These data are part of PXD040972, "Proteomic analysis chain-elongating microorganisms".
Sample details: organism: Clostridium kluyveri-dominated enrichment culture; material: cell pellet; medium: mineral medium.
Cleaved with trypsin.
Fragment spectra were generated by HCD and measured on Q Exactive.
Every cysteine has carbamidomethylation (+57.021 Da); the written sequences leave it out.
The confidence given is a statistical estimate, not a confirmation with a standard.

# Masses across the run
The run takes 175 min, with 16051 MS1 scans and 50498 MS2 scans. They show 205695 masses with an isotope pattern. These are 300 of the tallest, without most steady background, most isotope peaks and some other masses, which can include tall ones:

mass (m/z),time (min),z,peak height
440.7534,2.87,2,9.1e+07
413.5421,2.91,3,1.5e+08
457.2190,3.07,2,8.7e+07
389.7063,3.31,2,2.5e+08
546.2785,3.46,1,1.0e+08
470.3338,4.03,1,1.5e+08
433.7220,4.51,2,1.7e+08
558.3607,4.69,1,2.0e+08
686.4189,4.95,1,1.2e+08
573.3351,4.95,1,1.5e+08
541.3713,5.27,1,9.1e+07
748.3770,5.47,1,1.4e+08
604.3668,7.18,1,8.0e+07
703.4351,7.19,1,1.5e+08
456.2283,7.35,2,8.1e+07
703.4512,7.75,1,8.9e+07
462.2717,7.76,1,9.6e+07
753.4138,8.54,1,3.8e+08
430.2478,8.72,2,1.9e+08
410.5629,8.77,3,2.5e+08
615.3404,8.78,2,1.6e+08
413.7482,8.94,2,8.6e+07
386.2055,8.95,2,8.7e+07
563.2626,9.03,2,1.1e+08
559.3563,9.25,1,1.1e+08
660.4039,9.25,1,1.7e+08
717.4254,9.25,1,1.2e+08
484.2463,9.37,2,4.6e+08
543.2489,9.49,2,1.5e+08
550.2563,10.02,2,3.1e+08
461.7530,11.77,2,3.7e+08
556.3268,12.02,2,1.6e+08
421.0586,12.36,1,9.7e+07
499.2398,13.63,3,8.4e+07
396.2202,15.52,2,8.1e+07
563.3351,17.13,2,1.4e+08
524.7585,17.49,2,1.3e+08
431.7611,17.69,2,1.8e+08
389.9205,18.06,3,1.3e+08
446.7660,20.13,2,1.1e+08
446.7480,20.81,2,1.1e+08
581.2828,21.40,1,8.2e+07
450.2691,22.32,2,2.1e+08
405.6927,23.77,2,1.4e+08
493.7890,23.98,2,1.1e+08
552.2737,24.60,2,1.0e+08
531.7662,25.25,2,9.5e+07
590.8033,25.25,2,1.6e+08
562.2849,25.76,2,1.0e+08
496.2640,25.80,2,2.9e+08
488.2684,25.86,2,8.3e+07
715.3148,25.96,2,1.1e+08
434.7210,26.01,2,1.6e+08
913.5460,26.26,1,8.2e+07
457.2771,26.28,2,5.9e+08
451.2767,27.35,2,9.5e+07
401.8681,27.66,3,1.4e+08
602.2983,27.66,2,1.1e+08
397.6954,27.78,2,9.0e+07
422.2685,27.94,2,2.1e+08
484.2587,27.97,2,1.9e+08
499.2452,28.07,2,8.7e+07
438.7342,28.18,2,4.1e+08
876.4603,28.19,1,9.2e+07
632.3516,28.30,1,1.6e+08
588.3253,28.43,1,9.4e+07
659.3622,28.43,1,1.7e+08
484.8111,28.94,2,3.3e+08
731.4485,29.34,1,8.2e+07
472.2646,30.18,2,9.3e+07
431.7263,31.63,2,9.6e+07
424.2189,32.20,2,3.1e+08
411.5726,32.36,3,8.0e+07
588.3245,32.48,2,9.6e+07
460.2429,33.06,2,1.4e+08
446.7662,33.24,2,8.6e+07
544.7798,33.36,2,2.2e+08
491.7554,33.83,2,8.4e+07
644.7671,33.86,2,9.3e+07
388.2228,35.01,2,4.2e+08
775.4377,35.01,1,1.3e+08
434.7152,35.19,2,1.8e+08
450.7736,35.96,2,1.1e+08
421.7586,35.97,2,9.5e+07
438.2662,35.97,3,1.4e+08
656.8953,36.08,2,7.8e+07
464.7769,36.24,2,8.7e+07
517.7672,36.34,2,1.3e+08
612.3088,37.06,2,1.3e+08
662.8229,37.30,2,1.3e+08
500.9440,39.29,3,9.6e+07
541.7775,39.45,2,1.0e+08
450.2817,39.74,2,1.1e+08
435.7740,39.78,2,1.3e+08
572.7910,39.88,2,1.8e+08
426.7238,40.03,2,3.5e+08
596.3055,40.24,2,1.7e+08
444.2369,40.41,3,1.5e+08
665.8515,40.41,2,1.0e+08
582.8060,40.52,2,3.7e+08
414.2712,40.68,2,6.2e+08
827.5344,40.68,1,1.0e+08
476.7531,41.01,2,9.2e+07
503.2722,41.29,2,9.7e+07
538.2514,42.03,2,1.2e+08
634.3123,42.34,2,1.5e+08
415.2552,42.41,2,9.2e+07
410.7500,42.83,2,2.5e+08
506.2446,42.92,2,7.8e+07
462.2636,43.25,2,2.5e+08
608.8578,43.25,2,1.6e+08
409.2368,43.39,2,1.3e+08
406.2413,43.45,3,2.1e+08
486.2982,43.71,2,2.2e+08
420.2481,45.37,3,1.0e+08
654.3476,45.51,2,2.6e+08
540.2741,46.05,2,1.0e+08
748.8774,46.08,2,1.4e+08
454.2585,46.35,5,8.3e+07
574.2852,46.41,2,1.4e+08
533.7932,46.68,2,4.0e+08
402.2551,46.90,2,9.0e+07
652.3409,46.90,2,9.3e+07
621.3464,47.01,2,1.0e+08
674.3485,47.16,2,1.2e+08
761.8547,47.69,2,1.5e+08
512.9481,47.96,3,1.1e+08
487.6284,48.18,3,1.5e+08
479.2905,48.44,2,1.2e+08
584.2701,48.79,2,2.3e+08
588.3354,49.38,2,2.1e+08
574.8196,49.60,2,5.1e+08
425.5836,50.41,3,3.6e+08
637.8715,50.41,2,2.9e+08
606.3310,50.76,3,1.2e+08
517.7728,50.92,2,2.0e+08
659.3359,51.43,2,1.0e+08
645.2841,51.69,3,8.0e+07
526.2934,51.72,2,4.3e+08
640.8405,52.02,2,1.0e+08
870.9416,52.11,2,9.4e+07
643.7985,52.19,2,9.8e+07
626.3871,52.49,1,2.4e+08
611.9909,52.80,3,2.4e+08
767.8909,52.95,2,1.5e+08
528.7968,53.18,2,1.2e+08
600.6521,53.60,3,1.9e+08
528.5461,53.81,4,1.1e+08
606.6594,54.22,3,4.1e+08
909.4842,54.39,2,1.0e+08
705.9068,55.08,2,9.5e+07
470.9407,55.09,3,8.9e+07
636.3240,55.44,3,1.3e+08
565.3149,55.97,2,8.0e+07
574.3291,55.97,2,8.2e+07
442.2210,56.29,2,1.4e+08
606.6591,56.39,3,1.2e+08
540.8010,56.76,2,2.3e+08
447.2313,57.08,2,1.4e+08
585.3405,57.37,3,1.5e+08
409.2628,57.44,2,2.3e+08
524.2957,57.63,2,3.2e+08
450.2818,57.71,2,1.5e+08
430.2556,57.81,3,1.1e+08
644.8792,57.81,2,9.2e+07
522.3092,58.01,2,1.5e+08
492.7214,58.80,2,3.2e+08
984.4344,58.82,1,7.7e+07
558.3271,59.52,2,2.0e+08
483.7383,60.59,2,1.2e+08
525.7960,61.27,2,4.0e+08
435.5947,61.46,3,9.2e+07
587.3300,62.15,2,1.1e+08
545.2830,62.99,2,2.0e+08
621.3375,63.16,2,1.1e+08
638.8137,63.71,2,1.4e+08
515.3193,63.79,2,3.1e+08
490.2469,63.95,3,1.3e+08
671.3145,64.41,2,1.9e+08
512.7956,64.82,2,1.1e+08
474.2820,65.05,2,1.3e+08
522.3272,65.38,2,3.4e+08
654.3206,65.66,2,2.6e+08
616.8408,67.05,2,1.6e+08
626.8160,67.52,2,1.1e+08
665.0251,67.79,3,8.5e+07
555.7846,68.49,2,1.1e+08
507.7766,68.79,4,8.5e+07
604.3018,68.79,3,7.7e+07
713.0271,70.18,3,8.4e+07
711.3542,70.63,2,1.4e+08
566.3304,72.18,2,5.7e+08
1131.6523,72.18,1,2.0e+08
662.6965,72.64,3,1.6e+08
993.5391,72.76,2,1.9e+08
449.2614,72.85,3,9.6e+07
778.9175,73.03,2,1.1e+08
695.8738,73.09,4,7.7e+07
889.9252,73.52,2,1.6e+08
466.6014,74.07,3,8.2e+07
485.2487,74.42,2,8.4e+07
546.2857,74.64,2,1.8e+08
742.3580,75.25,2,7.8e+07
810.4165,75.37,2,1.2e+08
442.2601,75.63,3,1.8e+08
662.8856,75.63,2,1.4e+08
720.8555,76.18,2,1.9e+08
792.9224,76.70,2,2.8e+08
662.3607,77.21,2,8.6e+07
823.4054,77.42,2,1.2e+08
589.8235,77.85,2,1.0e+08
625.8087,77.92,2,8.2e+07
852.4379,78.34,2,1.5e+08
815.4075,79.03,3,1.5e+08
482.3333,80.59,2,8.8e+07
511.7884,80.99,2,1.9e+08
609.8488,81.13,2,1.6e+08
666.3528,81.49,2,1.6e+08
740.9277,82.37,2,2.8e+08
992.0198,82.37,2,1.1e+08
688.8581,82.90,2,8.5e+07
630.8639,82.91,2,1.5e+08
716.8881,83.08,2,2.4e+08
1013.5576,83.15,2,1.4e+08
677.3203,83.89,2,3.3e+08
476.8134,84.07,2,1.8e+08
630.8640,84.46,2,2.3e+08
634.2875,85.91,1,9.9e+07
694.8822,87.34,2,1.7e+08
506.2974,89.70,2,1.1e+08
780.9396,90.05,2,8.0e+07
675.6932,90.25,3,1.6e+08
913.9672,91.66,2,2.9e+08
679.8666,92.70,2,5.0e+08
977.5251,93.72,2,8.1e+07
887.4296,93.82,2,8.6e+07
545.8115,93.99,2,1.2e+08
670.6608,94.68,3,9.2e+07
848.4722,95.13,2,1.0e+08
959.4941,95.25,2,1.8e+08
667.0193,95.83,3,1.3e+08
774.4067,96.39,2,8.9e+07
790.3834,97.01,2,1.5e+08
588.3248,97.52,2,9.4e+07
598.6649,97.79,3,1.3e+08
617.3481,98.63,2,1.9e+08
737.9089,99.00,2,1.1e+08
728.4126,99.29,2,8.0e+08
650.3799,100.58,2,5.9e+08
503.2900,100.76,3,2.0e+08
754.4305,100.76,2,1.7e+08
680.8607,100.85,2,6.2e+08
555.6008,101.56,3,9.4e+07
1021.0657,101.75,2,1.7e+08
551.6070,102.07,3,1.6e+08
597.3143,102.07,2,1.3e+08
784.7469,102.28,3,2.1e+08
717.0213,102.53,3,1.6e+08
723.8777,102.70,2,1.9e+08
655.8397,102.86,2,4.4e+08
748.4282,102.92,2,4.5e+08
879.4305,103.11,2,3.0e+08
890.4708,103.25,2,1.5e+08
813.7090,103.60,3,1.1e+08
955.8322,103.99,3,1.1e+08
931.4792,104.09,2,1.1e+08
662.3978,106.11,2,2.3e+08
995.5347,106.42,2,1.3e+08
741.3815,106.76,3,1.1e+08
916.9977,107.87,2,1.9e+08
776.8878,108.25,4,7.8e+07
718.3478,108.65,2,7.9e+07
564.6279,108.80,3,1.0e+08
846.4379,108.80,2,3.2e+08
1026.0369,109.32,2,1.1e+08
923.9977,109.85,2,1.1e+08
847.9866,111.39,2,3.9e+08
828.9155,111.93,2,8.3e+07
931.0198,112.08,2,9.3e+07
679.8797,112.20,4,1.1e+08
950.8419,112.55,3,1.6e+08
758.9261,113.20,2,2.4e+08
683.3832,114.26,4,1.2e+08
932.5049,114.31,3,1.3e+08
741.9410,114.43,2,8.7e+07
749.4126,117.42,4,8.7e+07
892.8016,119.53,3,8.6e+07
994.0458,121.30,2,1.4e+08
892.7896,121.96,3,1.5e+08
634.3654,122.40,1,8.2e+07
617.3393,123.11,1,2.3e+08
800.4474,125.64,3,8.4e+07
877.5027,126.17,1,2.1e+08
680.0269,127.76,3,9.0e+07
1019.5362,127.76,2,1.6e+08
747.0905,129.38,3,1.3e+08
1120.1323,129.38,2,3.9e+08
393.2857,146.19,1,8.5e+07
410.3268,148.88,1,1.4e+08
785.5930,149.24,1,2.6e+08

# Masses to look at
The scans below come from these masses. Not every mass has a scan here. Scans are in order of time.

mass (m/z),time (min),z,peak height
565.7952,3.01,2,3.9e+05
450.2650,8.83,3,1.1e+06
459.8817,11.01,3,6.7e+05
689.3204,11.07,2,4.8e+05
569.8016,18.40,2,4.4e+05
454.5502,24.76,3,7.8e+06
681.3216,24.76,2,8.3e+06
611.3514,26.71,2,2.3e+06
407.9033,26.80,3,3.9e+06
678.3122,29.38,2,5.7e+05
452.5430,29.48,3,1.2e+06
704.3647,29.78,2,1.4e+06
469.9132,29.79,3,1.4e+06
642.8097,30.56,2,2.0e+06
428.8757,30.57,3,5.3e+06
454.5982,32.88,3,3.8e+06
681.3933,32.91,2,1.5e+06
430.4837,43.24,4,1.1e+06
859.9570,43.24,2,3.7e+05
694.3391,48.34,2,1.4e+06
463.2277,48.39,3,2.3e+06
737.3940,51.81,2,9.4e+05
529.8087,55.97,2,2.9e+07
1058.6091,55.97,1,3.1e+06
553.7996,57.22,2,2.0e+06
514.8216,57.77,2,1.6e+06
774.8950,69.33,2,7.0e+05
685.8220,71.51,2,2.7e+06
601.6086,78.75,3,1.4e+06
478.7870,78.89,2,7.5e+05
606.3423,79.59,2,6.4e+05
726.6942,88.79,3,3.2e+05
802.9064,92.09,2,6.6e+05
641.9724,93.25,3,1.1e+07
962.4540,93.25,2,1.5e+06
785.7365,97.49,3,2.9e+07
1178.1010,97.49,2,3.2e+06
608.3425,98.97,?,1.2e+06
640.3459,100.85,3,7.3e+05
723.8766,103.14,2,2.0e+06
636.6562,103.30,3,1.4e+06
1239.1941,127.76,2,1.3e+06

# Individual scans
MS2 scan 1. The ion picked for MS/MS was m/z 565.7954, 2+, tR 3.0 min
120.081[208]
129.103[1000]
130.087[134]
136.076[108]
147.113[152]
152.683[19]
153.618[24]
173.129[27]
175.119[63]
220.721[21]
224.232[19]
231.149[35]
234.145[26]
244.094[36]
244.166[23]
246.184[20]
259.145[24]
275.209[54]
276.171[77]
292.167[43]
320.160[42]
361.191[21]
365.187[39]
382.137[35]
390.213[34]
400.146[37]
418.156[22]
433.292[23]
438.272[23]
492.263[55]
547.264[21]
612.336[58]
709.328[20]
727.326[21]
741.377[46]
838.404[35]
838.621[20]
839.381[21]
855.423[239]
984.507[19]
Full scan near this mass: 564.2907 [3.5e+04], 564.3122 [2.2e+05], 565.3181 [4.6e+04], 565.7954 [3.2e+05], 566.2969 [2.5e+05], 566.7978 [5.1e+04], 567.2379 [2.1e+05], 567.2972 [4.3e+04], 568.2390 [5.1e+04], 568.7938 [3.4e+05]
Fragment assignments: y1 +K at 147.113; y2 +K at 275.209; y3 +Y at 438.272; y5 +SS at 612.336; y6 +E at 741.377; y7 +N at 855.423; y8^2 +K at 492.263; b2 +FK at 276.171; b3 +N at 390.213; y1-18 at 129.103; y1-17 at 130.087; b2-17 at 259.145; internal-NE at 244.094; internal-YK at 292.167; internal-NESS at 418.156; immonium F at 120.081; immonium Y at 136.076
Interpretation: FKNESSYKK, very strong, 98%

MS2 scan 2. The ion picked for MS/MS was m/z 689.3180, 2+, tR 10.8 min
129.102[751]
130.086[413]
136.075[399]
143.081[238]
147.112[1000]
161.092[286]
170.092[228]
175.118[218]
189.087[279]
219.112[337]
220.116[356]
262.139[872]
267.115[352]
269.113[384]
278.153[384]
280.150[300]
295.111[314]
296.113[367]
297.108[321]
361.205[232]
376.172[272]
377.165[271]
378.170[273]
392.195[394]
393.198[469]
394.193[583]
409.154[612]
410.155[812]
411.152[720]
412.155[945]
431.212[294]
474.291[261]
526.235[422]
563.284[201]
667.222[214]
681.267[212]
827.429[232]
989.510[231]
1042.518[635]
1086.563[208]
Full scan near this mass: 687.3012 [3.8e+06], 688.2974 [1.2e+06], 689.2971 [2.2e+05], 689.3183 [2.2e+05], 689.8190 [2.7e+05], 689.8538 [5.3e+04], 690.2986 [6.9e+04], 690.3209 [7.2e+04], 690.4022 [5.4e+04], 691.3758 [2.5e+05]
Fragment assignments: y1 +K at 147.112; y2 +D at 262.139; y3 +V at 361.205; y4 +L at 474.291; y7 +SHE at 827.429; y10 +GSA at 1042.518; b2 +ST at 189.087; y1-18 at 129.102; y1-17 at 130.086; a2 at 161.092
Interpretation: STM(+15.99)GSASHELVDK, very strong, 99%

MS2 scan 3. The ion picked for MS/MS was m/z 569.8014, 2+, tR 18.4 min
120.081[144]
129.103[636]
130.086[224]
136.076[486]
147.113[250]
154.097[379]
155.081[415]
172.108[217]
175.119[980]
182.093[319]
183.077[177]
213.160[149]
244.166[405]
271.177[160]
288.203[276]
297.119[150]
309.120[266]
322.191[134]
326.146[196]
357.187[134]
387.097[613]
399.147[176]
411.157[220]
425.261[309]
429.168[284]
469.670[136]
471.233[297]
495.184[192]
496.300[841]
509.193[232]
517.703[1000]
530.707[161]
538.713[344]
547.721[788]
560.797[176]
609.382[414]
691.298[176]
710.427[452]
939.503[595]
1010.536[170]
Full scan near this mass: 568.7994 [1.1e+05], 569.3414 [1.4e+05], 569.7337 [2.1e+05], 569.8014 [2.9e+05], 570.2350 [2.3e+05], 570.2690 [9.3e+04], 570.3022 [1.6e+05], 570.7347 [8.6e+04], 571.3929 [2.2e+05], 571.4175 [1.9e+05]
Fragment assignments: y1 +R at 175.119; y2 +I at 288.203; y3 +H at 425.261; y4 +A at 496.300; y5 +I at 609.382; y6 +T at 710.427; y8 +ND at 939.503; y9 +A at 1010.536; b4 at 429.168; y2-17 at 271.177; b2-18 at 182.093; b2-17 at 183.077; b3-17 at 297.119; b4-18 at 411.157; a2 at 172.108; precursor-18^2 at 560.797
Interpretation: QANDTIAHIR, very strong, 99%

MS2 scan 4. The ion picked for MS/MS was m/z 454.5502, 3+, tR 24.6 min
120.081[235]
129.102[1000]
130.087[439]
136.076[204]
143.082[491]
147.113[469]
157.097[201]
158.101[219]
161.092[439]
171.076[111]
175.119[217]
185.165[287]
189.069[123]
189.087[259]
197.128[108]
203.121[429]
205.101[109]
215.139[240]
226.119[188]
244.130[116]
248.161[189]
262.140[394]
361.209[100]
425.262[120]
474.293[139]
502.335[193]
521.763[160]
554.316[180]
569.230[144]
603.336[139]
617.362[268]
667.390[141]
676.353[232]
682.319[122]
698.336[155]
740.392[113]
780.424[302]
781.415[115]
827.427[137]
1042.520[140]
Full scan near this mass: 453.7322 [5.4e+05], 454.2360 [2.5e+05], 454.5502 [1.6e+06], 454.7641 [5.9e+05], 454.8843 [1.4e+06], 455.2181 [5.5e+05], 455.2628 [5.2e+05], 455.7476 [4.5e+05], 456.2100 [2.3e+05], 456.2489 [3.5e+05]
Relative to scan 2, this peptide measures about 15.99 Da lighter. The peaks in common include scan 2's b2, y1, y2, y3, y4, y7 and y10.
Fragment assignments: y1 +K at 147.113; y2 +D at 262.140; y3 +V at 361.209; y4 +L at 474.293; y5 +E at 603.336; y6 +H at 740.392; y7 +S at 827.427; y10 +GSA at 1042.520; y10^2 at 521.763; b2 +ST at 189.087; y1-18 at 129.102; y1-17 at 130.087; y2-18 at 244.130; b2-18 at 171.076; a2 at 161.092
Interpretation: STMGSASHELVDK, very strong, 99%

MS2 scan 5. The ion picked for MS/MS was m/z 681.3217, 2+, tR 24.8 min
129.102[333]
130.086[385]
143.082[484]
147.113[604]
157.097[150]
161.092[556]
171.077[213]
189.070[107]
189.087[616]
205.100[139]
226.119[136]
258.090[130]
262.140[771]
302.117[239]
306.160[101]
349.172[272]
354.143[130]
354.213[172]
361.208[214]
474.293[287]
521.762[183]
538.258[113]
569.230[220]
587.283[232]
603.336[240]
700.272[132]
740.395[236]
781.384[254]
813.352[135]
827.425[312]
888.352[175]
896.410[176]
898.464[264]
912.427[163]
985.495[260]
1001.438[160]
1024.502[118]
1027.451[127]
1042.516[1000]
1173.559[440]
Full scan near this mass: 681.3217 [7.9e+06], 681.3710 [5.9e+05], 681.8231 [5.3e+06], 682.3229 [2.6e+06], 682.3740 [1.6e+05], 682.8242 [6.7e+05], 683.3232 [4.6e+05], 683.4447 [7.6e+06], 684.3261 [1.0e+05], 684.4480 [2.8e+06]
The same neutral mass as scan 4, in a different charge state and at about the same time. Recurring here: scan 4's y2, y3, y4, y5, y6, y7, y10 and y10^2.
Fragment assignments: y1 +K at 147.113; y2 +D at 262.140; y3 +V at 361.208; y4 +L at 474.293; y5 +E at 603.336; y6 +H at 740.395; y7 +S at 827.425; y8 +A at 898.464; y9 +S at 985.495; y10 +G at 1042.516; y10^2 at 521.762; y11 +M at 1173.559; y11^2 at 587.283; b2 +ST at 189.087; b9 at 888.352; b10 +L at 1001.438; y1-18 at 129.102; y1-17 at 130.086; y10-18 at 1024.502; b2-18 at 171.077; b3-18 at 302.117; a2 at 161.092; internal-MG at 189.070; internal-SHE at 354.143
Interpretation: STMGSASHELVDK, very strong, 99%

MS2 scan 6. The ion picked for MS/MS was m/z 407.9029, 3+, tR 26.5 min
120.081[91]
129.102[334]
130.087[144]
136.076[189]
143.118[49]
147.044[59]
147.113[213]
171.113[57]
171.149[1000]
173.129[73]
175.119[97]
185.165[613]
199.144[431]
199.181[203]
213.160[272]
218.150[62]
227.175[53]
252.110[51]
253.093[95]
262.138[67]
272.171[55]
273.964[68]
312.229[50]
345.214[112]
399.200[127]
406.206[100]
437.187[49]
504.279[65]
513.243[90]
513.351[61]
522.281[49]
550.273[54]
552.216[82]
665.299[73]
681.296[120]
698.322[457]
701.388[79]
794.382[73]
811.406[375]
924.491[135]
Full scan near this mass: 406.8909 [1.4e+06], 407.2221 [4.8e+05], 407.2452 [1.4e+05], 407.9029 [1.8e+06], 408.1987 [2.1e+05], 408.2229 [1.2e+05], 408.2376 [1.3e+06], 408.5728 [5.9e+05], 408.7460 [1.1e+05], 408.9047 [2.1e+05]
Fragment assignments: y1 +K at 147.113; y2 +D at 262.138; y3 +H at 399.200; y4 +N at 513.243; y6 +GQ at 698.322; y7 +L at 811.406; y7^2 at 406.206; y8 +L at 924.491; b2 +VV at 199.144; y1-18 at 129.102; y1-17 at 130.087; y6-17 at 681.296; y7-17 at 794.382; a2 at 171.149; internal-LG-28 at 143.118; internal-LG at 171.113; internal-VL-28 at 185.165; internal-LL-28 at 199.181; internal-VL at 213.160; internal-LL at 227.175; internal-NH at 252.110; internal-HD at 253.093; internal-VVL at 312.229; internal-GQNH at 437.187
Interpretation: VVVLLGQNHDK, very strong, 99%

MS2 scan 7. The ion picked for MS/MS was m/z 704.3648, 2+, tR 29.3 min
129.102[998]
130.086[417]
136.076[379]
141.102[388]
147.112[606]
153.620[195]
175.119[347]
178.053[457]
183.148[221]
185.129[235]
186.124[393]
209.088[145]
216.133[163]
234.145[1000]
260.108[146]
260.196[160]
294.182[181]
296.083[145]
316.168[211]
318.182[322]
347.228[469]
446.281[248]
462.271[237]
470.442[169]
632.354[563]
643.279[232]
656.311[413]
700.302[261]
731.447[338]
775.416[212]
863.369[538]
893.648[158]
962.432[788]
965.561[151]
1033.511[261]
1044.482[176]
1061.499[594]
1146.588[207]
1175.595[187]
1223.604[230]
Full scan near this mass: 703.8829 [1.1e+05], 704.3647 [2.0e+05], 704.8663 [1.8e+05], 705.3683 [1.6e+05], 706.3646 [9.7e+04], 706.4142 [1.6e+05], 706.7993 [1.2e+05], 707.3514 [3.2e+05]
Fragment assignments: y1 +K at 147.112; y2 +S at 234.145; y3 +L at 347.228; b5 at 643.279; b6 +G at 700.302; b7 +Y at 863.369; b8 +V at 962.432; b9 +V at 1061.499; y1-18 at 129.102; y1-17 at 130.086; y2-18 at 216.133; b9-17 at 1044.482; a9 at 1033.511; immonium Y at 136.076
Interpretation: RQNEDGYVVLSK, very strong, 99%

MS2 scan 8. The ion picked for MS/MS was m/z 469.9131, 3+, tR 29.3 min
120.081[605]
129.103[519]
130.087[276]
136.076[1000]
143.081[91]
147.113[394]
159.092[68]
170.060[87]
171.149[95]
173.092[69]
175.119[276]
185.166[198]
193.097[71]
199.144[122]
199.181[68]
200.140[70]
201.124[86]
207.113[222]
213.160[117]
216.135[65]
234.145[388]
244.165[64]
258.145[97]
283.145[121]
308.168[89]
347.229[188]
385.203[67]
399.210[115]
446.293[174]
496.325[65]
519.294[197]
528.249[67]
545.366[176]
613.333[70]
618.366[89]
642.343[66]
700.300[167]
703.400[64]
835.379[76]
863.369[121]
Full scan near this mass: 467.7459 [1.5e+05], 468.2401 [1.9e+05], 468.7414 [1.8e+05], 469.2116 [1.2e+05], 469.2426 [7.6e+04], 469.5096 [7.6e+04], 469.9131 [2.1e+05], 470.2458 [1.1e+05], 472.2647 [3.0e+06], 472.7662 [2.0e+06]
Same neutral mass as scan 7, in a different charge state and at about the same time. Recurring here: scan 7's b6, b7, y1, y2 and y3.
Fragment assignments: y1 +K at 147.113; y2 +S at 234.145; y3 +L at 347.229; y4 +V at 446.293; y5 +V at 545.366; b3 +RQN at 399.210; b4 +E at 528.249; b6 +DG at 700.300; b7 +Y at 863.369; y1-18 at 129.103; y1-17 at 130.087; y2-18 at 216.135; internal-VV-28 at 171.149; internal-VL-28 at 185.166; internal-VV at 199.144; internal-LS at 201.124; internal-VL at 213.160; immonium Y at 136.076
Interpretation: RQNEDGYVVLSK, very strong, 99%

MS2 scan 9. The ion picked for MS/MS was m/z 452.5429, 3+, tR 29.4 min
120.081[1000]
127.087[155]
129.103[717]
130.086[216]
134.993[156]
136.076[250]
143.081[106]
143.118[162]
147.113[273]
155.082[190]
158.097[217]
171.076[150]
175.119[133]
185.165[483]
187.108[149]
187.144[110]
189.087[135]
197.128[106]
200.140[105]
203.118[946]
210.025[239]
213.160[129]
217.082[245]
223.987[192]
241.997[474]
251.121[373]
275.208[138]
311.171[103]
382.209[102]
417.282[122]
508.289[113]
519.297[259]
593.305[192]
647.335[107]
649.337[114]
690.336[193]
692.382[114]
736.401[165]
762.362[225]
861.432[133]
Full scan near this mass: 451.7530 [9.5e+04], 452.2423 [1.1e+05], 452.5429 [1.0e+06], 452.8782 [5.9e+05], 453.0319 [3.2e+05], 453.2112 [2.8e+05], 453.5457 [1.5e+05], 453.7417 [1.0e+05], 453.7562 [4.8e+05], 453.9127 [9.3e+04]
Fragment assignments: y1 +K at 147.113; y2 +K at 275.208; y4 +AA at 417.282; y6 +DD at 647.335; y7 +D at 762.362; y8 +V at 861.432; y1-18 at 129.103; y1-17 at 130.086; a2 at 251.121; immonium F at 120.081
Interpretation: FMTDVDDDAAKK, very strong, 99%

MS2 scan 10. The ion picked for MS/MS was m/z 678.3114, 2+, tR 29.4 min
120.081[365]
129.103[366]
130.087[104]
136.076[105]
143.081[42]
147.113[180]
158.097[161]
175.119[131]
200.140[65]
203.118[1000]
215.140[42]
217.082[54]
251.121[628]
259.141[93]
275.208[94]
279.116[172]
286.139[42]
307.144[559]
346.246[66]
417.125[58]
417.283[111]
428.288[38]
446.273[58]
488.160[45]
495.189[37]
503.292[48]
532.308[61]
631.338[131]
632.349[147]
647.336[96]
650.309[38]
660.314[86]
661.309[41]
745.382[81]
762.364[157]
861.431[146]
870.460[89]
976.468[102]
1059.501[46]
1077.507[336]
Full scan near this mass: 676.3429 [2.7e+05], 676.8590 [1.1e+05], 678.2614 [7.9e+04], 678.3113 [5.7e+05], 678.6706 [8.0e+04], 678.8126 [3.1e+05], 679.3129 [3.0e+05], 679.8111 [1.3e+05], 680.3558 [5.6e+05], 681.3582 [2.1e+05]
The same neutral mass as scan 9, at another charge and at about the same time. Recurring here: scan 9's y1, y2, y4, y6, y7 and y8.
Fragment assignments: y1 +K at 147.113; y2 +K at 275.208; y3 +A at 346.246; y4 +A at 417.283; y5 +D at 532.308; y6 +D at 647.336; y7 +D at 762.364; y8 +V at 861.431; y9 +D at 976.468; y10 +T at 1077.507; b2 +FM at 279.116; b4 +TD at 495.189; y1-18 at 129.103; y1-17 at 130.087; y10-18 at 1059.501; a2 at 251.121; internal-AA at 143.081; internal-AK at 200.140; internal-TD at 217.082; internal-DDDA at 417.125; immonium F at 120.081
Interpretation: FMTDVDDDAAKK, very strong, 99%

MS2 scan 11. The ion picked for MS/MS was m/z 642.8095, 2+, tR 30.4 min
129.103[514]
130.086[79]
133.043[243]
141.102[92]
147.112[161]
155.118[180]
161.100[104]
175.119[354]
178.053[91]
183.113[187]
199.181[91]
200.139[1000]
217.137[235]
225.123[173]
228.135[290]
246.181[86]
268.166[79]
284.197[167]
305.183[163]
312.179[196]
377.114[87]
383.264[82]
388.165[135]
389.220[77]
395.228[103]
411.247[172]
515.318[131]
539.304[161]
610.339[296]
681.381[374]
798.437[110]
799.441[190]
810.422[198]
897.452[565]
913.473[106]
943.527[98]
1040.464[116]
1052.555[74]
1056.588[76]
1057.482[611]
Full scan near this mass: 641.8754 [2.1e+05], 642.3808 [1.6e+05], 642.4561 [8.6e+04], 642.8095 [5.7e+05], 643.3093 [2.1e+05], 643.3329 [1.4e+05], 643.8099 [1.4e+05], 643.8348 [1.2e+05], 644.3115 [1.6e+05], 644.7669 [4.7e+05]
Fragment assignments: y1 +R at 175.119; y2 +H at 312.179; y3 +V at 411.247; y4 +Q at 539.304; y5 +A at 610.339; y6 +A at 681.381; y7 +E at 810.422; y8 +S at 897.452; y9 +C at 1057.482; b2 +NL at 228.135; b3 +C at 388.165; y9-17 at 1040.464; a2 at 200.139; internal-CSE at 377.114; immonium C(cam) at 133.043
Interpretation: NLCSEAAQVHR, very strong, 99%

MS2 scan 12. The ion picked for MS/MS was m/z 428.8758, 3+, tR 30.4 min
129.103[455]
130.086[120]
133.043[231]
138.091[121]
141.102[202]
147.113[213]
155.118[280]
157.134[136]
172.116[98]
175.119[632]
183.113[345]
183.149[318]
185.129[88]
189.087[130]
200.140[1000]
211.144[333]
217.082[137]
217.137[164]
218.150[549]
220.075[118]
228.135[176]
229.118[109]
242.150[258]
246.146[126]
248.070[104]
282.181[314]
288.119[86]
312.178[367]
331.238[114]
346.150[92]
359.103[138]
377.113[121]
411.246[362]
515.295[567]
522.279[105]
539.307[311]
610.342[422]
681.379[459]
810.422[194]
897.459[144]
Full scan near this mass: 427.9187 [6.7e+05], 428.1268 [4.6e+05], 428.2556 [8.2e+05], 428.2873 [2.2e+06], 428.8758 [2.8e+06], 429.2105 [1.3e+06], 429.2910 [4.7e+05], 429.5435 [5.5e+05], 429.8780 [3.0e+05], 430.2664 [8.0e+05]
The same neutral mass as scan 11, at another charge and at about the same time. Shared peaks include scan 11's y1, y2, y3, y4, y5, y6, y7 and y8.
Fragment assignments: y1 +R at 175.119; y2 +H at 312.178; y3 +V at 411.246; y4 +Q at 539.307; y5 +A at 610.342; y6 +A at 681.379; y7 +E at 810.422; y8 +S at 897.459; b2 +NL at 228.135; y4-17 at 522.279; a2 at 200.140; internal-SE-28 at 189.087; internal-SE at 217.082; internal-CS-28 at 220.075; internal-CS at 248.070; internal-SEA at 288.119; internal-CSE-18 at 359.103; internal-CSE at 377.113; immonium C(cam) at 133.043
Interpretation: NLCSEAAQVHR, very strong, 99%

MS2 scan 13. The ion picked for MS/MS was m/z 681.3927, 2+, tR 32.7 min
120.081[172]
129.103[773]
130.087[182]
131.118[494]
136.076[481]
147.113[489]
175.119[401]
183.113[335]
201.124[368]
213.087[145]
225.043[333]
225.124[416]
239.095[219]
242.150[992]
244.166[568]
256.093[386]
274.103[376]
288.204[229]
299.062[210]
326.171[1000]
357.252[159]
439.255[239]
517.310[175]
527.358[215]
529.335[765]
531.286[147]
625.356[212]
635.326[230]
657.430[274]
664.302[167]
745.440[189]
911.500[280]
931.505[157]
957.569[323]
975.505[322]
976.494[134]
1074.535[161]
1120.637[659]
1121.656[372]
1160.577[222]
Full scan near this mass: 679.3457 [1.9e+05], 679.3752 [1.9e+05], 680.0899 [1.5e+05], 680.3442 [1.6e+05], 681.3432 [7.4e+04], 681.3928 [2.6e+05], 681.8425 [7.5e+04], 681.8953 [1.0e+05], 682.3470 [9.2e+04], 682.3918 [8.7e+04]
Fragment assignments: y1 +K at 147.113; y5 at 529.335; y6 +K at 657.430; y10 at 957.569; y11 +Y at 1120.637; b2 +IQ at 242.150; y1-18 at 129.103; y1-17 at 130.087; b2-17 at 225.124; immonium Y at 136.076
Interpretation: IQYGGSVKPATIK, strong, 90%

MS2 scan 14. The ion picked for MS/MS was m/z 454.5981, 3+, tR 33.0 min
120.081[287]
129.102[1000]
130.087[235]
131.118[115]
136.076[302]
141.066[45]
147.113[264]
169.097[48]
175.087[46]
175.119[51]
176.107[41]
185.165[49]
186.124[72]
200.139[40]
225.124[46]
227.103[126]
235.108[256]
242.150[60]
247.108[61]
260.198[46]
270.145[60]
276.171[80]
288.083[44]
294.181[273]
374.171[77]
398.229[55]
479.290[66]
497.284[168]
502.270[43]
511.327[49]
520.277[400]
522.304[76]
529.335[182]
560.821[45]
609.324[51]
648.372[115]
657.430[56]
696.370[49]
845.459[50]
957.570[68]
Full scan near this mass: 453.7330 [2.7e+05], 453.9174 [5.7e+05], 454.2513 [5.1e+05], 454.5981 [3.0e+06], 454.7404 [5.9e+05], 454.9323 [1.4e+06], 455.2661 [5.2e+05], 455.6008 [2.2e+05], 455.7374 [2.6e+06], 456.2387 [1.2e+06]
Same neutral mass as scan 13, in a different charge state and at about the same time. Recurring here: that scan's b2, y1, y5, y6 and y10.
Fragment assignments: y1 +K at 147.113; y2 +I at 260.198; y5 +PAT at 529.335; y6 +K at 657.430; y10 at 957.570; y10^2 at 479.290; y11^2 +Y at 560.821; b2 +IQ at 242.150; y1-18 at 129.102; y1-17 at 130.087; y5-18 at 511.327; b2-17 at 225.124; internal-PAT at 270.145; immonium Y at 136.076
Interpretation: IQYGGSVKPATIK, very strong, 99%

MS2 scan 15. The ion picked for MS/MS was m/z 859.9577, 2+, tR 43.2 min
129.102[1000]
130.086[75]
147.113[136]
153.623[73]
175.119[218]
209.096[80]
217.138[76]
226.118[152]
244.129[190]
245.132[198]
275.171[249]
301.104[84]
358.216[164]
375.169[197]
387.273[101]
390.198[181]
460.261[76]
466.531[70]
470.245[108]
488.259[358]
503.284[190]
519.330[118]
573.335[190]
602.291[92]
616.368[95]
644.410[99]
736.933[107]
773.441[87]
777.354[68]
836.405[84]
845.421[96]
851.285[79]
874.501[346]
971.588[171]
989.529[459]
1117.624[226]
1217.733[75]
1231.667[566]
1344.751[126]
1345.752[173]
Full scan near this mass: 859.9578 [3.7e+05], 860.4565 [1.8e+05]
Fragment assignments: y1 +R at 175.119; y3 +VI at 387.273; y5 +GE at 573.335; y8 +TTV at 874.501; y9 +D at 989.529; y10 +K at 1117.624; y11 +N at 1231.667; y12 +I at 1344.751; y13^2 +K at 736.933; b3 +MDK at 375.169; b4 +I at 488.259; b7 +NKD at 845.421; b4-18 at 470.245; a4 at 460.261; internal-DK at 244.129; y12 isotope at 1345.752
Interpretation: MDKINKDTTVGEVIR, very strong, 99%

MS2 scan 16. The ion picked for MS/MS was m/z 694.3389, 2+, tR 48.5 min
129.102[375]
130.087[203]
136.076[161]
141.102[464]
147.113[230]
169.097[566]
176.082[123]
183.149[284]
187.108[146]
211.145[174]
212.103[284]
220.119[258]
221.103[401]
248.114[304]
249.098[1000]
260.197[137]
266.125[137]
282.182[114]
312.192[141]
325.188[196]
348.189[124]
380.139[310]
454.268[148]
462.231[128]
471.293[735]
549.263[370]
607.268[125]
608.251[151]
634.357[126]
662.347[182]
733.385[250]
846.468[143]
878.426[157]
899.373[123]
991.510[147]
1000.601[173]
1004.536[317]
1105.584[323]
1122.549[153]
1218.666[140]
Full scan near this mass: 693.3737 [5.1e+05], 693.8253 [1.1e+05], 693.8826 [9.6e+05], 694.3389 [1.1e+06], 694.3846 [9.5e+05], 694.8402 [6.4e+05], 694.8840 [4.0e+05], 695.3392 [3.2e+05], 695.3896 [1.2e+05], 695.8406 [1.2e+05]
Fragment assignments: y1 +K at 147.113; y2 +L at 260.197; y4 +PN at 471.293; y5 +Y at 634.357; y7 +DE at 878.426; y8 +L at 991.510; y9 +M at 1122.549; b2 +QH at 266.125; y1-18 at 129.102; y1-17 at 130.087; y4-17 at 454.268; b2-18 at 248.114; b2-17 at 249.098; b3-17 at 380.139; b5-18 at 607.268; b5-17 at 608.251; b7-18 at 899.373; internal-PN at 212.103; internal-PNL at 325.188; immonium Y at 136.076
Interpretation: QHMLDEYPNLK, very strong, 99%

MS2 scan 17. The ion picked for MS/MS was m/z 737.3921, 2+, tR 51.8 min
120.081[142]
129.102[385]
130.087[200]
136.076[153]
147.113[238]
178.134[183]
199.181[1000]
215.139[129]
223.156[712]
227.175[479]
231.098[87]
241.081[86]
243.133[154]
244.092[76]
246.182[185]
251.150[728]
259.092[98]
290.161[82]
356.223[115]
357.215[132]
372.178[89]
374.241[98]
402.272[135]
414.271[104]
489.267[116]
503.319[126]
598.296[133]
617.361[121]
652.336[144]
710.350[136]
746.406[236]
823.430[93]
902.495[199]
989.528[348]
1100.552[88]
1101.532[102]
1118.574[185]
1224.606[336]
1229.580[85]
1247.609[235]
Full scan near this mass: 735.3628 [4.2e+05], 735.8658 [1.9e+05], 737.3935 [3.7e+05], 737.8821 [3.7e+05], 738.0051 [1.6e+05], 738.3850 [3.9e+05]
Fragment assignments: y1 +K at 147.113; y2 +V at 246.182; y4 +GV at 402.272; y5 +T at 503.319; y6 +N at 617.361; y7 +E at 746.406; y9 +GV at 902.495; y10 +S at 989.528; y11 +E at 1118.574; y12 +E at 1247.609; b2 +LL at 227.175; y1-18 at 129.102; y1-17 at 130.087; y11-18 at 1100.552; a2 at 199.181; internal-LE-28 at 215.139; internal-EE-28 at 231.098; internal-EE-18 at 241.081; internal-LE at 243.133; internal-EN at 244.092; internal-EE at 259.092; internal-TGVV at 357.215; internal-LEE at 372.178
Interpretation: LLEESGVENTGVVK, very strong, 99%
Apparently also in the isolation window: HLTTEQIYDQVK/2 at m/z 737.88, with b2 at 251.150; y3 at 374.241; y4 at 489.267; y5 at 652.336; b6 at 710.350; b7 at 823.430; y10 at 1224.606; b10 at 1229.580

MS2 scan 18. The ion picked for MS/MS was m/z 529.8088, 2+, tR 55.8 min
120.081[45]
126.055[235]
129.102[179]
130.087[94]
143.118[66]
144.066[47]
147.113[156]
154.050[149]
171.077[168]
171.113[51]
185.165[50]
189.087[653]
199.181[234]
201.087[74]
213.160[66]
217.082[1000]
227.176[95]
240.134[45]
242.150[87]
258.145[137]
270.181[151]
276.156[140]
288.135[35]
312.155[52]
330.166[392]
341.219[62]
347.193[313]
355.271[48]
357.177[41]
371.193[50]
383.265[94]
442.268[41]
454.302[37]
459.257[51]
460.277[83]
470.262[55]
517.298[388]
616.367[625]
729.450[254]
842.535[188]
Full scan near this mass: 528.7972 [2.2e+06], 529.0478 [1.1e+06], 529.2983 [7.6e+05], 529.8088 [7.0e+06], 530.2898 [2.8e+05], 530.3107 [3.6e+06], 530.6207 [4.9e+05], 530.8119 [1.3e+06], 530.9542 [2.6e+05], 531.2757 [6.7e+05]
Fragment assignments: y1 +K at 147.113; y2 +E at 276.156; y3 +A at 347.193; y4 +I at 460.277; y5 +G at 517.298; y6 +V at 616.367; y7 +I at 729.450; y8 +L at 842.535; b2 +SE at 217.082; b3 +L at 330.166; y1-18 at 129.102; y1-17 at 130.087; y2-18 at 258.145; y4-18 at 442.268; b3-18 at 312.155; a2 at 189.087; internal-GI-28 at 143.118; internal-GI at 171.113; internal-IV-28 at 185.165; internal-LI-28 at 199.181; internal-AE at 201.087; internal-IV at 213.160; internal-LI at 227.176; internal-GIA at 242.150; internal-IVG at 270.181; internal-VGIA at 341.219; internal-GIAE at 371.193; internal-LIVG at 383.265
Interpretation: SELIVGIAEK, very strong, 99%

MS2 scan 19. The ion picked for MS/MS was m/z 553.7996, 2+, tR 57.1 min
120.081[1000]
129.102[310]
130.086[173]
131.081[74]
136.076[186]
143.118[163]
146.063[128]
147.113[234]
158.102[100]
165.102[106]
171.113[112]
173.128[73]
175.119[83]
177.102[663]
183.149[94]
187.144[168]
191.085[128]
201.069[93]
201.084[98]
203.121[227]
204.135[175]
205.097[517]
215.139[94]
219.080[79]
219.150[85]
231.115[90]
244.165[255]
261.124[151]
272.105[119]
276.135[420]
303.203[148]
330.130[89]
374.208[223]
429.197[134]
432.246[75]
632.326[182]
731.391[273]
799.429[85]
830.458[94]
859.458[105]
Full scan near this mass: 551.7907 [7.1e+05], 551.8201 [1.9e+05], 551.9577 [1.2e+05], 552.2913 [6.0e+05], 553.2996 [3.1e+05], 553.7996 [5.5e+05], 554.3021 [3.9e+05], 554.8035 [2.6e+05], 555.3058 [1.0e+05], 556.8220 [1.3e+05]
Fragment assignments: y1 +K at 147.113; y2 +G at 204.135; y3 +V at 303.203; y4 +E at 432.246; y6 +AE at 632.326; y7 +V at 731.391; y8 +V at 830.458; b2 +GF at 205.097; b3 +A at 276.135; y1-18 at 129.102; y1-17 at 130.086; a2 at 177.102; internal-AV-28 at 143.118; internal-AV at 171.113; internal-AEE at 330.130; internal-VAEE at 429.197; immonium F at 120.081
Interpretation: GFAVVAEEVGK as its M+1 isotope, very strong, 99%

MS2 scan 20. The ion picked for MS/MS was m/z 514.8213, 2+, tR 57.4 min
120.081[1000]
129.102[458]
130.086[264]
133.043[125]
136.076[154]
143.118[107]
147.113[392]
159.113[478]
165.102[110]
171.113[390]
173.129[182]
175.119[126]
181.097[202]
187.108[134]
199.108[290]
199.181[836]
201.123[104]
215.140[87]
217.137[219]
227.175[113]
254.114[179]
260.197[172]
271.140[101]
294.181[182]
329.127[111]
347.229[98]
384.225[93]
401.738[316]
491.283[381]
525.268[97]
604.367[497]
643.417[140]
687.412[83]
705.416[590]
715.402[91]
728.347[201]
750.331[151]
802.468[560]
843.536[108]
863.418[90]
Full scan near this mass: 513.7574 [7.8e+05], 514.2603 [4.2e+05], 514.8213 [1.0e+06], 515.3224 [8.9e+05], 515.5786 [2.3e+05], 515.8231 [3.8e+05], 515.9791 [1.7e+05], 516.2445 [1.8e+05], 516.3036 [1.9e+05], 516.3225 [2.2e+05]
Fragment assignments: y1 +K at 147.113; y2 +I at 260.197; y3 +S at 347.229; y5 +GS at 491.283; y6 +I at 604.367; y7 +T at 705.416; y8 +P at 802.468; y8^2 at 401.738; b2 +LI at 227.175; y1-18 at 129.102; y1-17 at 130.086; a2 at 199.181; internal-IG-28 at 143.118; internal-IG at 171.113; internal-SI-28 at 173.129; internal-PT-18 at 181.097; internal-PT at 199.108; internal-SI at 201.123; internal-TI at 215.140
Interpretation: LIPTIGSSIK, very strong, 99%

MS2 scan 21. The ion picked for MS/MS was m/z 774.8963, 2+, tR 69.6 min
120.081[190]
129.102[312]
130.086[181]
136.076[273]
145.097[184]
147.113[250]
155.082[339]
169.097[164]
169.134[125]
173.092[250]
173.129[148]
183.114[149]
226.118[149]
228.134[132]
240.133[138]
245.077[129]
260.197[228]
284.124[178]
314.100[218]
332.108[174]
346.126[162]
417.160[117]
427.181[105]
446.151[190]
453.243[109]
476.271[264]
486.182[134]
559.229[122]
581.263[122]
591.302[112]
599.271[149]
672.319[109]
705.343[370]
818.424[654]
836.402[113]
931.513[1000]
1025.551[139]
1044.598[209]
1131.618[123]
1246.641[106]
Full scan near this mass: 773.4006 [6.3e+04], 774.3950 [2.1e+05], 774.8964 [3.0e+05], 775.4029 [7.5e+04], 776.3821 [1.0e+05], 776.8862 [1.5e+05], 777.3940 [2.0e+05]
Fragment assignments: y1 +K at 147.113; y2 +I at 260.197; y4 +SE at 476.271; y5 +D at 591.302; y6 +N at 705.343; y7 +I at 818.424; y8 +I at 931.513; y9 +I at 1044.598; y10 +S at 1131.618; y11 +D at 1246.641; b2 +AT at 173.092; b4 +ED at 417.160; y1-18 at 129.102; y1-17 at 130.086; b2-18 at 155.082; b3-18 at 284.124; b5-18 at 486.182; b6-18 at 599.271; a2 at 145.097; internal-IN at 228.134; internal-ED at 245.077; internal-EDS-18 at 314.100; internal-EDS at 332.108; internal-TED at 346.126; internal-NDSE at 446.151
Interpretation: ATEDSIIINDSEIK as its M+1 isotope, very strong, 99%

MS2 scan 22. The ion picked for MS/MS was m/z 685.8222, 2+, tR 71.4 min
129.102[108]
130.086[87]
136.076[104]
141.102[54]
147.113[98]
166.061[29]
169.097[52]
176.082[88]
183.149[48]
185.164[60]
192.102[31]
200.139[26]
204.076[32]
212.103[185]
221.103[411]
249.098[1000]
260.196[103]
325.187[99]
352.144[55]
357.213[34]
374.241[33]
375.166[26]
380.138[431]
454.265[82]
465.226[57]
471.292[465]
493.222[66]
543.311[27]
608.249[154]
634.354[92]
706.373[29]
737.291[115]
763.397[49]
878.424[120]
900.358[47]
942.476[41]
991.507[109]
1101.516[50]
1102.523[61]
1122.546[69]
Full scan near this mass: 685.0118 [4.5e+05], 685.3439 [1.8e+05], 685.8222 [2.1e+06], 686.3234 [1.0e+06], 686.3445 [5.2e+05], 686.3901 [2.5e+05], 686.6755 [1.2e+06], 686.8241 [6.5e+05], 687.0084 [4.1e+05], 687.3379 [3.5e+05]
Compared with scan 16, this peptide measures about 17.03 Da lighter. The peaks in common include that scan's y1, y2, y4, y5, y7, y8 and y9. Moved by the same mass: scan 16's b2 to 249.098.
Fragment assignments: y1 +K at 147.113; y2 +L at 260.196; y3 +N at 374.241; y4 +P at 471.292; y5 +Y at 634.354; y6 +E at 763.397; y7 +D at 878.424; y8 +L at 991.507; y9 +M at 1122.546; b2 +(-17.03)-QH at 249.098; b3 +M at 380.138; b4 +L at 493.222; b5 +D at 608.249; b6 +E at 737.291; b7 +Y at 900.358; y1-18 at 129.102; y1-17 at 130.086; y3-17 at 357.213; y4-17 at 454.265; a2 at 221.103; a3 at 352.144; a4 at 465.226; internal-PN at 212.103; internal-PNL at 325.187; internal-YPN at 375.166; immonium Y at 136.076
Interpretation: (-17.03)-QHMLDEYPNLK, very strong, 99%

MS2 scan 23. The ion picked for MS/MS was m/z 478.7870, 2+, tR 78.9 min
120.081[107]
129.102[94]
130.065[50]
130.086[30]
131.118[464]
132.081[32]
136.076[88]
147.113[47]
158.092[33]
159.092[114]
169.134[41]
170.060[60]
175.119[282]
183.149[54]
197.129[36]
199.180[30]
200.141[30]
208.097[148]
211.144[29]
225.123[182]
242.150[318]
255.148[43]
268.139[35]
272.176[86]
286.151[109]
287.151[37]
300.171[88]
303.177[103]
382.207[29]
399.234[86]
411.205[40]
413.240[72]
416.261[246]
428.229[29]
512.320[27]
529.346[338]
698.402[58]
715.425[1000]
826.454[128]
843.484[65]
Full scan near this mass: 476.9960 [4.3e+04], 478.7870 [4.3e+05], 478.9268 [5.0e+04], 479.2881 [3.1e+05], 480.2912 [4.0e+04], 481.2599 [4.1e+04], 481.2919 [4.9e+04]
Fragment assignments: y1 +R at 175.119; y2 +Q at 303.177; y3 +L at 416.261; y4 +L at 529.346; y5 +W at 715.425; y6 +Q at 843.484; b2 +LQ at 242.150; b3 +W at 428.229; y1-17 at 158.092; y2-17 at 286.151; y3-17 at 399.234; y4-17 at 512.320; y5-17 at 698.402; y6-17 at 826.454; b2-17 at 225.123; b3-17 at 411.205; internal-WL-28 at 272.176; internal-WL at 300.171; immonium W at 159.092
Interpretation: LQWLLQR, very strong, 99%

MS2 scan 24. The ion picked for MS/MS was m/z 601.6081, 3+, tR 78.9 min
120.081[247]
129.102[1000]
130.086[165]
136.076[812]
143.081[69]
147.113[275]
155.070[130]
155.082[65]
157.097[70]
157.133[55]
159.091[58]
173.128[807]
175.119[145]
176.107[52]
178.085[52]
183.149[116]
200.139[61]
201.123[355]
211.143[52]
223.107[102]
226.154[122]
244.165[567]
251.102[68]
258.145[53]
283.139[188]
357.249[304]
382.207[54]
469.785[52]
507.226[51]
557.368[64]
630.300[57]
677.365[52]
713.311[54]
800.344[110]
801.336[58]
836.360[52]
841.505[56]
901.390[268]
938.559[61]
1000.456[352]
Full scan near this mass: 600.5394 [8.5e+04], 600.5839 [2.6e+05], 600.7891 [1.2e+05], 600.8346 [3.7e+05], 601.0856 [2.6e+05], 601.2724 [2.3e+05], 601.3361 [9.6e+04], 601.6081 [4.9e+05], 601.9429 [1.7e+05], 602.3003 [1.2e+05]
Fragment assignments: y1 +K at 147.113; y2 +P at 244.165; b2 +GV at 157.097; b8 at 901.390; y1-17 at 130.086; y2-18 at 226.154; a2 at 129.102; internal-YS-28 at 223.107; internal-YS at 251.102; immonium F at 120.081; immonium Y at 136.076
Interpretation: GVYSMTFDHYEEVPK as its M+1 isotope, moderate, 75%

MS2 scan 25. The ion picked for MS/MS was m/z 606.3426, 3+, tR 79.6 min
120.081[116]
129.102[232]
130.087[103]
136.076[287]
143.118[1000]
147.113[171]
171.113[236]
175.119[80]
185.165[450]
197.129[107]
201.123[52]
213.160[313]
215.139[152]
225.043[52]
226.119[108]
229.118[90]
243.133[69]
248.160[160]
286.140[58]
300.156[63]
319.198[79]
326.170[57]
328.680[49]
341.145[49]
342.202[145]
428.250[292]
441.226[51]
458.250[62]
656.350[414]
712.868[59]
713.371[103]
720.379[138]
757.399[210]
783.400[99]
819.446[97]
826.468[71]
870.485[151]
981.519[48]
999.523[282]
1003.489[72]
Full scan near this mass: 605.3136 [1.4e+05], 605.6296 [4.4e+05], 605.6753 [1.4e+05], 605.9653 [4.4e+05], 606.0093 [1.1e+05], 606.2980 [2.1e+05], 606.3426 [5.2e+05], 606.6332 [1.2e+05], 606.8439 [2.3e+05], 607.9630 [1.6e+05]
Fragment assignments: y1 +K at 147.113; y4 +PPS at 428.250; y8 at 826.468; b8 at 720.379; b9 +V at 819.446; y1-18 at 129.102; y1-17 at 130.087
Interpretation: NVHLGAGAVVAGVLEPPSK as its M+2 isotope, strong, 85%

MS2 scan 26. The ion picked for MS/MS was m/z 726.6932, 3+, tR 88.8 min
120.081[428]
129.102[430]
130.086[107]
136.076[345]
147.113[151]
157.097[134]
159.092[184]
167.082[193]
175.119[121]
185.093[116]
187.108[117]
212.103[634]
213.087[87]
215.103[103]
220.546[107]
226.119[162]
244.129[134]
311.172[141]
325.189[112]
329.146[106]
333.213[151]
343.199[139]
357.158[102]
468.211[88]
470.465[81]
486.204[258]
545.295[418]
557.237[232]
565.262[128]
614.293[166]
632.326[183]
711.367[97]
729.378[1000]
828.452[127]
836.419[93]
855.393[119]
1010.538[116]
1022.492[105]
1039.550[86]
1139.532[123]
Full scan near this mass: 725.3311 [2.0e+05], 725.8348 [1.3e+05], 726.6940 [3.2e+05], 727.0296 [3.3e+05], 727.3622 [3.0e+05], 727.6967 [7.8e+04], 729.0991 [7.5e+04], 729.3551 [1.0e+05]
Fragment assignments: y1 +K at 147.113; y3 +SV at 333.213; y5 +PD at 545.295; y6 +S at 632.326; y7 +P at 729.378; y8 +V at 828.452; y10 +PN at 1039.550; b2 +DK at 244.129; b3 +V at 343.199; b7 at 855.393; b10 +LGN at 1139.532; y1-18 at 129.102; y1-17 at 130.086; y7-18 at 711.367; b2-18 at 226.119; b3-18 at 325.189; internal-PS-28 at 157.097; internal-PS-18 at 167.082; internal-PS at 185.093; internal-SV at 187.108; internal-NP at 212.103; internal-PD at 213.087; internal-PNV at 311.172; immonium F at 120.081; immonium Y at 136.076
Interpretation: DKVYDFSLGNPNVPSPDSVK, very strong, 99%

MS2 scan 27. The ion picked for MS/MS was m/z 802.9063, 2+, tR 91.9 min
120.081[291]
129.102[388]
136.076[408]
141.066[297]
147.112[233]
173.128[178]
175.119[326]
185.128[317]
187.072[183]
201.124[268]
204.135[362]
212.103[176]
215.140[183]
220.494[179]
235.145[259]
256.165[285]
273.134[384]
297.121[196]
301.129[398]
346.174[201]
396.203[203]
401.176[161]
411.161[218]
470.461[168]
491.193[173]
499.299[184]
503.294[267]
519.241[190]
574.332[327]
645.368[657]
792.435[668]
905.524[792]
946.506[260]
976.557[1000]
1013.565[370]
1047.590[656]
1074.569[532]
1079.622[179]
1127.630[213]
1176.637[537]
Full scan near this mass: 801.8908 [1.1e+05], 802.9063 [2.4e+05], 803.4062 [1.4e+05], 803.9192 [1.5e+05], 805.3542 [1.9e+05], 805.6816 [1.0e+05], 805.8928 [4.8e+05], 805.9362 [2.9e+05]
Fragment assignments: y1 +R at 175.119; y4 +NLT at 503.294; y5 +A at 574.332; y6 +A at 645.368; y7 +F at 792.435; y8 +L at 905.524; y9 +A at 976.557; y10 +A at 1047.590; y11 +E at 1176.637; b6-18 at 411.161; internal-AL at 185.128; internal-GE at 187.072; internal-LT at 215.140; internal-AAL at 256.165; immonium F at 120.081
Interpretation: GGAGGEEAALFAANLTR, very strong, 99%

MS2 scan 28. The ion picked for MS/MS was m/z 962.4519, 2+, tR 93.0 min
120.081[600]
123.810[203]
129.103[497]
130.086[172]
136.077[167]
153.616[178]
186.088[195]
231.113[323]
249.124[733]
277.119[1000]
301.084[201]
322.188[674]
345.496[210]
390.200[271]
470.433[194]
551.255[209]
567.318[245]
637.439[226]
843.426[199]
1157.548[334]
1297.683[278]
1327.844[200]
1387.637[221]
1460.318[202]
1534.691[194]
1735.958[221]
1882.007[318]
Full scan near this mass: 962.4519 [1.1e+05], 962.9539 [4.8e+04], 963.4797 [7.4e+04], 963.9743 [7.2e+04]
Fragment assignments: y4 at 567.318; y6 +EF at 843.426; y9 +GEQ at 1157.548; y11 +TE at 1387.637; y12 +F at 1534.691; b2 +EF at 277.119; b3 +I at 390.200; y1-18 at 129.103; y1-17 at 130.086; a2 at 249.124; immonium F at 120.081; immonium Y at 136.077
Interpretation: EFIFTEGEQEFYKEK, strong, 90%

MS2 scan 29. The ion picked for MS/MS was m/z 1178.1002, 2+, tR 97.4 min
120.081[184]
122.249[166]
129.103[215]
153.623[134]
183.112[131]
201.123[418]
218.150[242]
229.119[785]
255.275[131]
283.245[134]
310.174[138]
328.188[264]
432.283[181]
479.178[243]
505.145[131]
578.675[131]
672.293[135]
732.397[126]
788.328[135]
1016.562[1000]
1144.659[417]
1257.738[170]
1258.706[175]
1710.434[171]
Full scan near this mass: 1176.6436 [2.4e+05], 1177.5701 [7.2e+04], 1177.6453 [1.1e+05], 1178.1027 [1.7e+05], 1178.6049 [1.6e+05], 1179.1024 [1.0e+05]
Fragment assignments: y2 +AK at 218.150; y4 +TL at 432.283; y10 at 1016.562; y11 +K at 1144.659; y12 +I at 1257.738; b2 +EV at 229.119; b3 +V at 328.188; y1-18 at 129.103; b3-18 at 310.174; a2 at 201.123; internal-FDTD at 479.178; immonium F at 120.081
Interpretation: EVVFDTDEYIKPGTTVETLAK, strong, 90%

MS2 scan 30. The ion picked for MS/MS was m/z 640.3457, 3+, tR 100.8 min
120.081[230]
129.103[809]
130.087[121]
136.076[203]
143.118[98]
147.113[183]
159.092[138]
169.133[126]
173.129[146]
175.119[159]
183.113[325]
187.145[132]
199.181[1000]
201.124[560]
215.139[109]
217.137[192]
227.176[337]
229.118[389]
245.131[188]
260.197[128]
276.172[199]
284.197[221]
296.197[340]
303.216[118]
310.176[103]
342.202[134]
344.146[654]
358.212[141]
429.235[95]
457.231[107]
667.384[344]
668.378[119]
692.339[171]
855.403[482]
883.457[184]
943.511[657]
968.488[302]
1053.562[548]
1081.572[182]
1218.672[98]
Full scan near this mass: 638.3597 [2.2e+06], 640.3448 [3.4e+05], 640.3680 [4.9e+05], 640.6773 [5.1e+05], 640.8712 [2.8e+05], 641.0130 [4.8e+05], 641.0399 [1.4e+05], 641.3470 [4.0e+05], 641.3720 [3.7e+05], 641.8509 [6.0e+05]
Fragment assignments: y1 +K at 147.113; y2 +I at 260.197; y8 at 943.511; y10 +FK at 1218.672; b2 +LD at 229.118; b3 +D at 344.146; b4 +I at 457.231; y1-18 at 129.103; y1-17 at 130.087; a2 at 201.124; a4 at 429.235; internal-DII at 342.202; immonium F at 120.081
Interpretation: LDDIIMFKPLNTEEIK, strong, 90%

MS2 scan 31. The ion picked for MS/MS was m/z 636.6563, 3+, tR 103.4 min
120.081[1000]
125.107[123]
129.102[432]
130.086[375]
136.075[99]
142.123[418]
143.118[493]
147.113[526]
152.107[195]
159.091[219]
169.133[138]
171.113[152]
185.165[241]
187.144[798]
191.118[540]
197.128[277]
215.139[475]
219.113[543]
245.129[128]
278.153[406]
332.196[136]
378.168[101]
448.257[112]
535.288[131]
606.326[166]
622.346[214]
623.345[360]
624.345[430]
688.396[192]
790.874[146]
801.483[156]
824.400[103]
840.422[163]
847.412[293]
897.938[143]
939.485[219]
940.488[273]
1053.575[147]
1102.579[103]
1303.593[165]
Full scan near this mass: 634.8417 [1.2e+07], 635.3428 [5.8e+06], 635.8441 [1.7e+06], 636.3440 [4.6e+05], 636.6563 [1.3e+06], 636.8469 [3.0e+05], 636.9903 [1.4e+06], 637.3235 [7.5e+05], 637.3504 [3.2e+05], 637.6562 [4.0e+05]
Fragment assignments: y1 +K at 147.113; y2 +M at 278.153; y4 +GL at 448.257; y5 +S at 535.288; y6 +A at 606.326; y8 +SM at 824.400; y14^2 at 790.874; y15^2 +L at 847.412; y16^2 +T at 897.938; b2 +LT at 215.139; y1-18 at 129.102; y1-17 at 130.086; b2-18 at 197.128; a2 at 187.144
Interpretation: LTLNEN(+0.98)RIESMASGLMK, weak, 50%; else LTLN(+0.98)ENRIESMASGLMK, weak, 45%

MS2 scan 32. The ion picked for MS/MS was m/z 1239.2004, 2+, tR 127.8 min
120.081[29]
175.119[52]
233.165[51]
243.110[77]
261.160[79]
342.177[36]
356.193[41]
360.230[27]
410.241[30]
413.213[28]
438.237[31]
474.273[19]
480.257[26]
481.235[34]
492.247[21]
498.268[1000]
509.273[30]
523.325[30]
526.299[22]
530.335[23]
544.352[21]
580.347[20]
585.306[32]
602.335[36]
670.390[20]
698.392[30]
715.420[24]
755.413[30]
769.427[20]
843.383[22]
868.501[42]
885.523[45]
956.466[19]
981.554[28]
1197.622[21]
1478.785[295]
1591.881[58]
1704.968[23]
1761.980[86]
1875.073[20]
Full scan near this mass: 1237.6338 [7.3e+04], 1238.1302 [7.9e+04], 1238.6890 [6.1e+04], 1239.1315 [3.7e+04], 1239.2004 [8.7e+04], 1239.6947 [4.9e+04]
Fragment assignments: y1 +R at 175.119; y4 +PPE at 498.268; y7 +TED at 843.383; y8 +I at 956.466; y10 +QI at 1197.622; y13 +PAI at 1478.785; y14 +I at 1591.881; y15 +L at 1704.968; y16 +G at 1761.980; y17 +L at 1875.073; b2 +FL at 261.160; b3 +V at 360.230; b4 +N at 474.273; b5 +Q at 602.335; b6 +L at 715.420; b8 +GL at 885.523; y4-18 at 480.257; y4-17 at 481.235; b5-17 at 585.306; b6-17 at 698.392; b7-17 at 755.413; b8-17 at 868.501; a2 at 233.165; internal-NQ at 243.110; internal-VNQ at 342.177; internal-NQL at 356.193; internal-PAIQ at 410.241; internal-NQLG at 413.213; internal-PAIQI at 523.325; immonium F at 120.081
Interpretation: FLVNQLGLIPAIQIITEDPPER as its M+1 isotope, very strong, 99%

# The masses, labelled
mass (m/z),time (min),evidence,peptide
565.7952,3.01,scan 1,FKNESSYKK
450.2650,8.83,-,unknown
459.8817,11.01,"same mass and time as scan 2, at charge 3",STM(+15.99)GSASHELVDK
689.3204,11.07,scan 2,STM(+15.99)GSASHELVDK
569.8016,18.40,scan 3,QANDTIAHIR
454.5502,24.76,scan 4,STMGSASHELVDK
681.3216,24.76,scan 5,STMGSASHELVDK
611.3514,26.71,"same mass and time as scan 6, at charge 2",VVVLLGQNHDK
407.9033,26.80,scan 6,VVVLLGQNHDK
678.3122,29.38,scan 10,FMTDVDDDAAKK
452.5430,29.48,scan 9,FMTDVDDDAAKK
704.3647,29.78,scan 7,RQNEDGYVVLSK
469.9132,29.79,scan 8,RQNEDGYVVLSK
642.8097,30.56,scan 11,NLCSEAAQVHR
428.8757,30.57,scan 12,NLCSEAAQVHR
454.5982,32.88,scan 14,IQYGGSVKPATIK
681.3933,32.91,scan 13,IQYGGSVKPATIK
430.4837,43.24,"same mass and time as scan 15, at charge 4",MDKINKDTTVGEVIR
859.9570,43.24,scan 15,MDKINKDTTVGEVIR
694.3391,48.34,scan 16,QHMLDEYPNLK
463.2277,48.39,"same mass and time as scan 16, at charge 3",QHMLDEYPNLK
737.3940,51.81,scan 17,LLEESGVENTGVVK
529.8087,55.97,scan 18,SELIVGIAEK
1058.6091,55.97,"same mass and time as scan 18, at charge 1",SELIVGIAEK
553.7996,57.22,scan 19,GFAVVAEEVGK as its M+1 isotope
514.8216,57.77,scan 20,LIPTIGSSIK
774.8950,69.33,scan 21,ATEDSIIINDSEIK as its M+1 isotope
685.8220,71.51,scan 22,(-17.03)-QHMLDEYPNLK
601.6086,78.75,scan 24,GVYSMTFDHYEEVPK as its M+1 isotope (uncertain)
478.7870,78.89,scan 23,LQWLLQR
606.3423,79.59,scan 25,NVHLGAGAVVAGVLEPPSK as its M+2 isotope
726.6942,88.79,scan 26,DKVYDFSLGNPNVPSPDSVK
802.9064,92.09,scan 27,GGAGGEEAALFAANLTR
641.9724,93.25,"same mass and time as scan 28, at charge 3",EFIFTEGEQEFYKEK
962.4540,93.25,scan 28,EFIFTEGEQEFYKEK
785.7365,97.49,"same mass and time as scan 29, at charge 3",EVVFDTDEYIKPGTTVETLAK
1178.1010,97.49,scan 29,EVVFDTDEYIKPGTTVETLAK
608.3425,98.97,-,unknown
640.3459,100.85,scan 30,LDDIIMFKPLNTEEIK
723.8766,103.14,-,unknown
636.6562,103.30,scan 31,LTLNEN(+0.98)RIESMASGLMK (site uncertain)
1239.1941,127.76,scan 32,FLVNQLGLIPAIQIITEDPPER as its M+1 isotope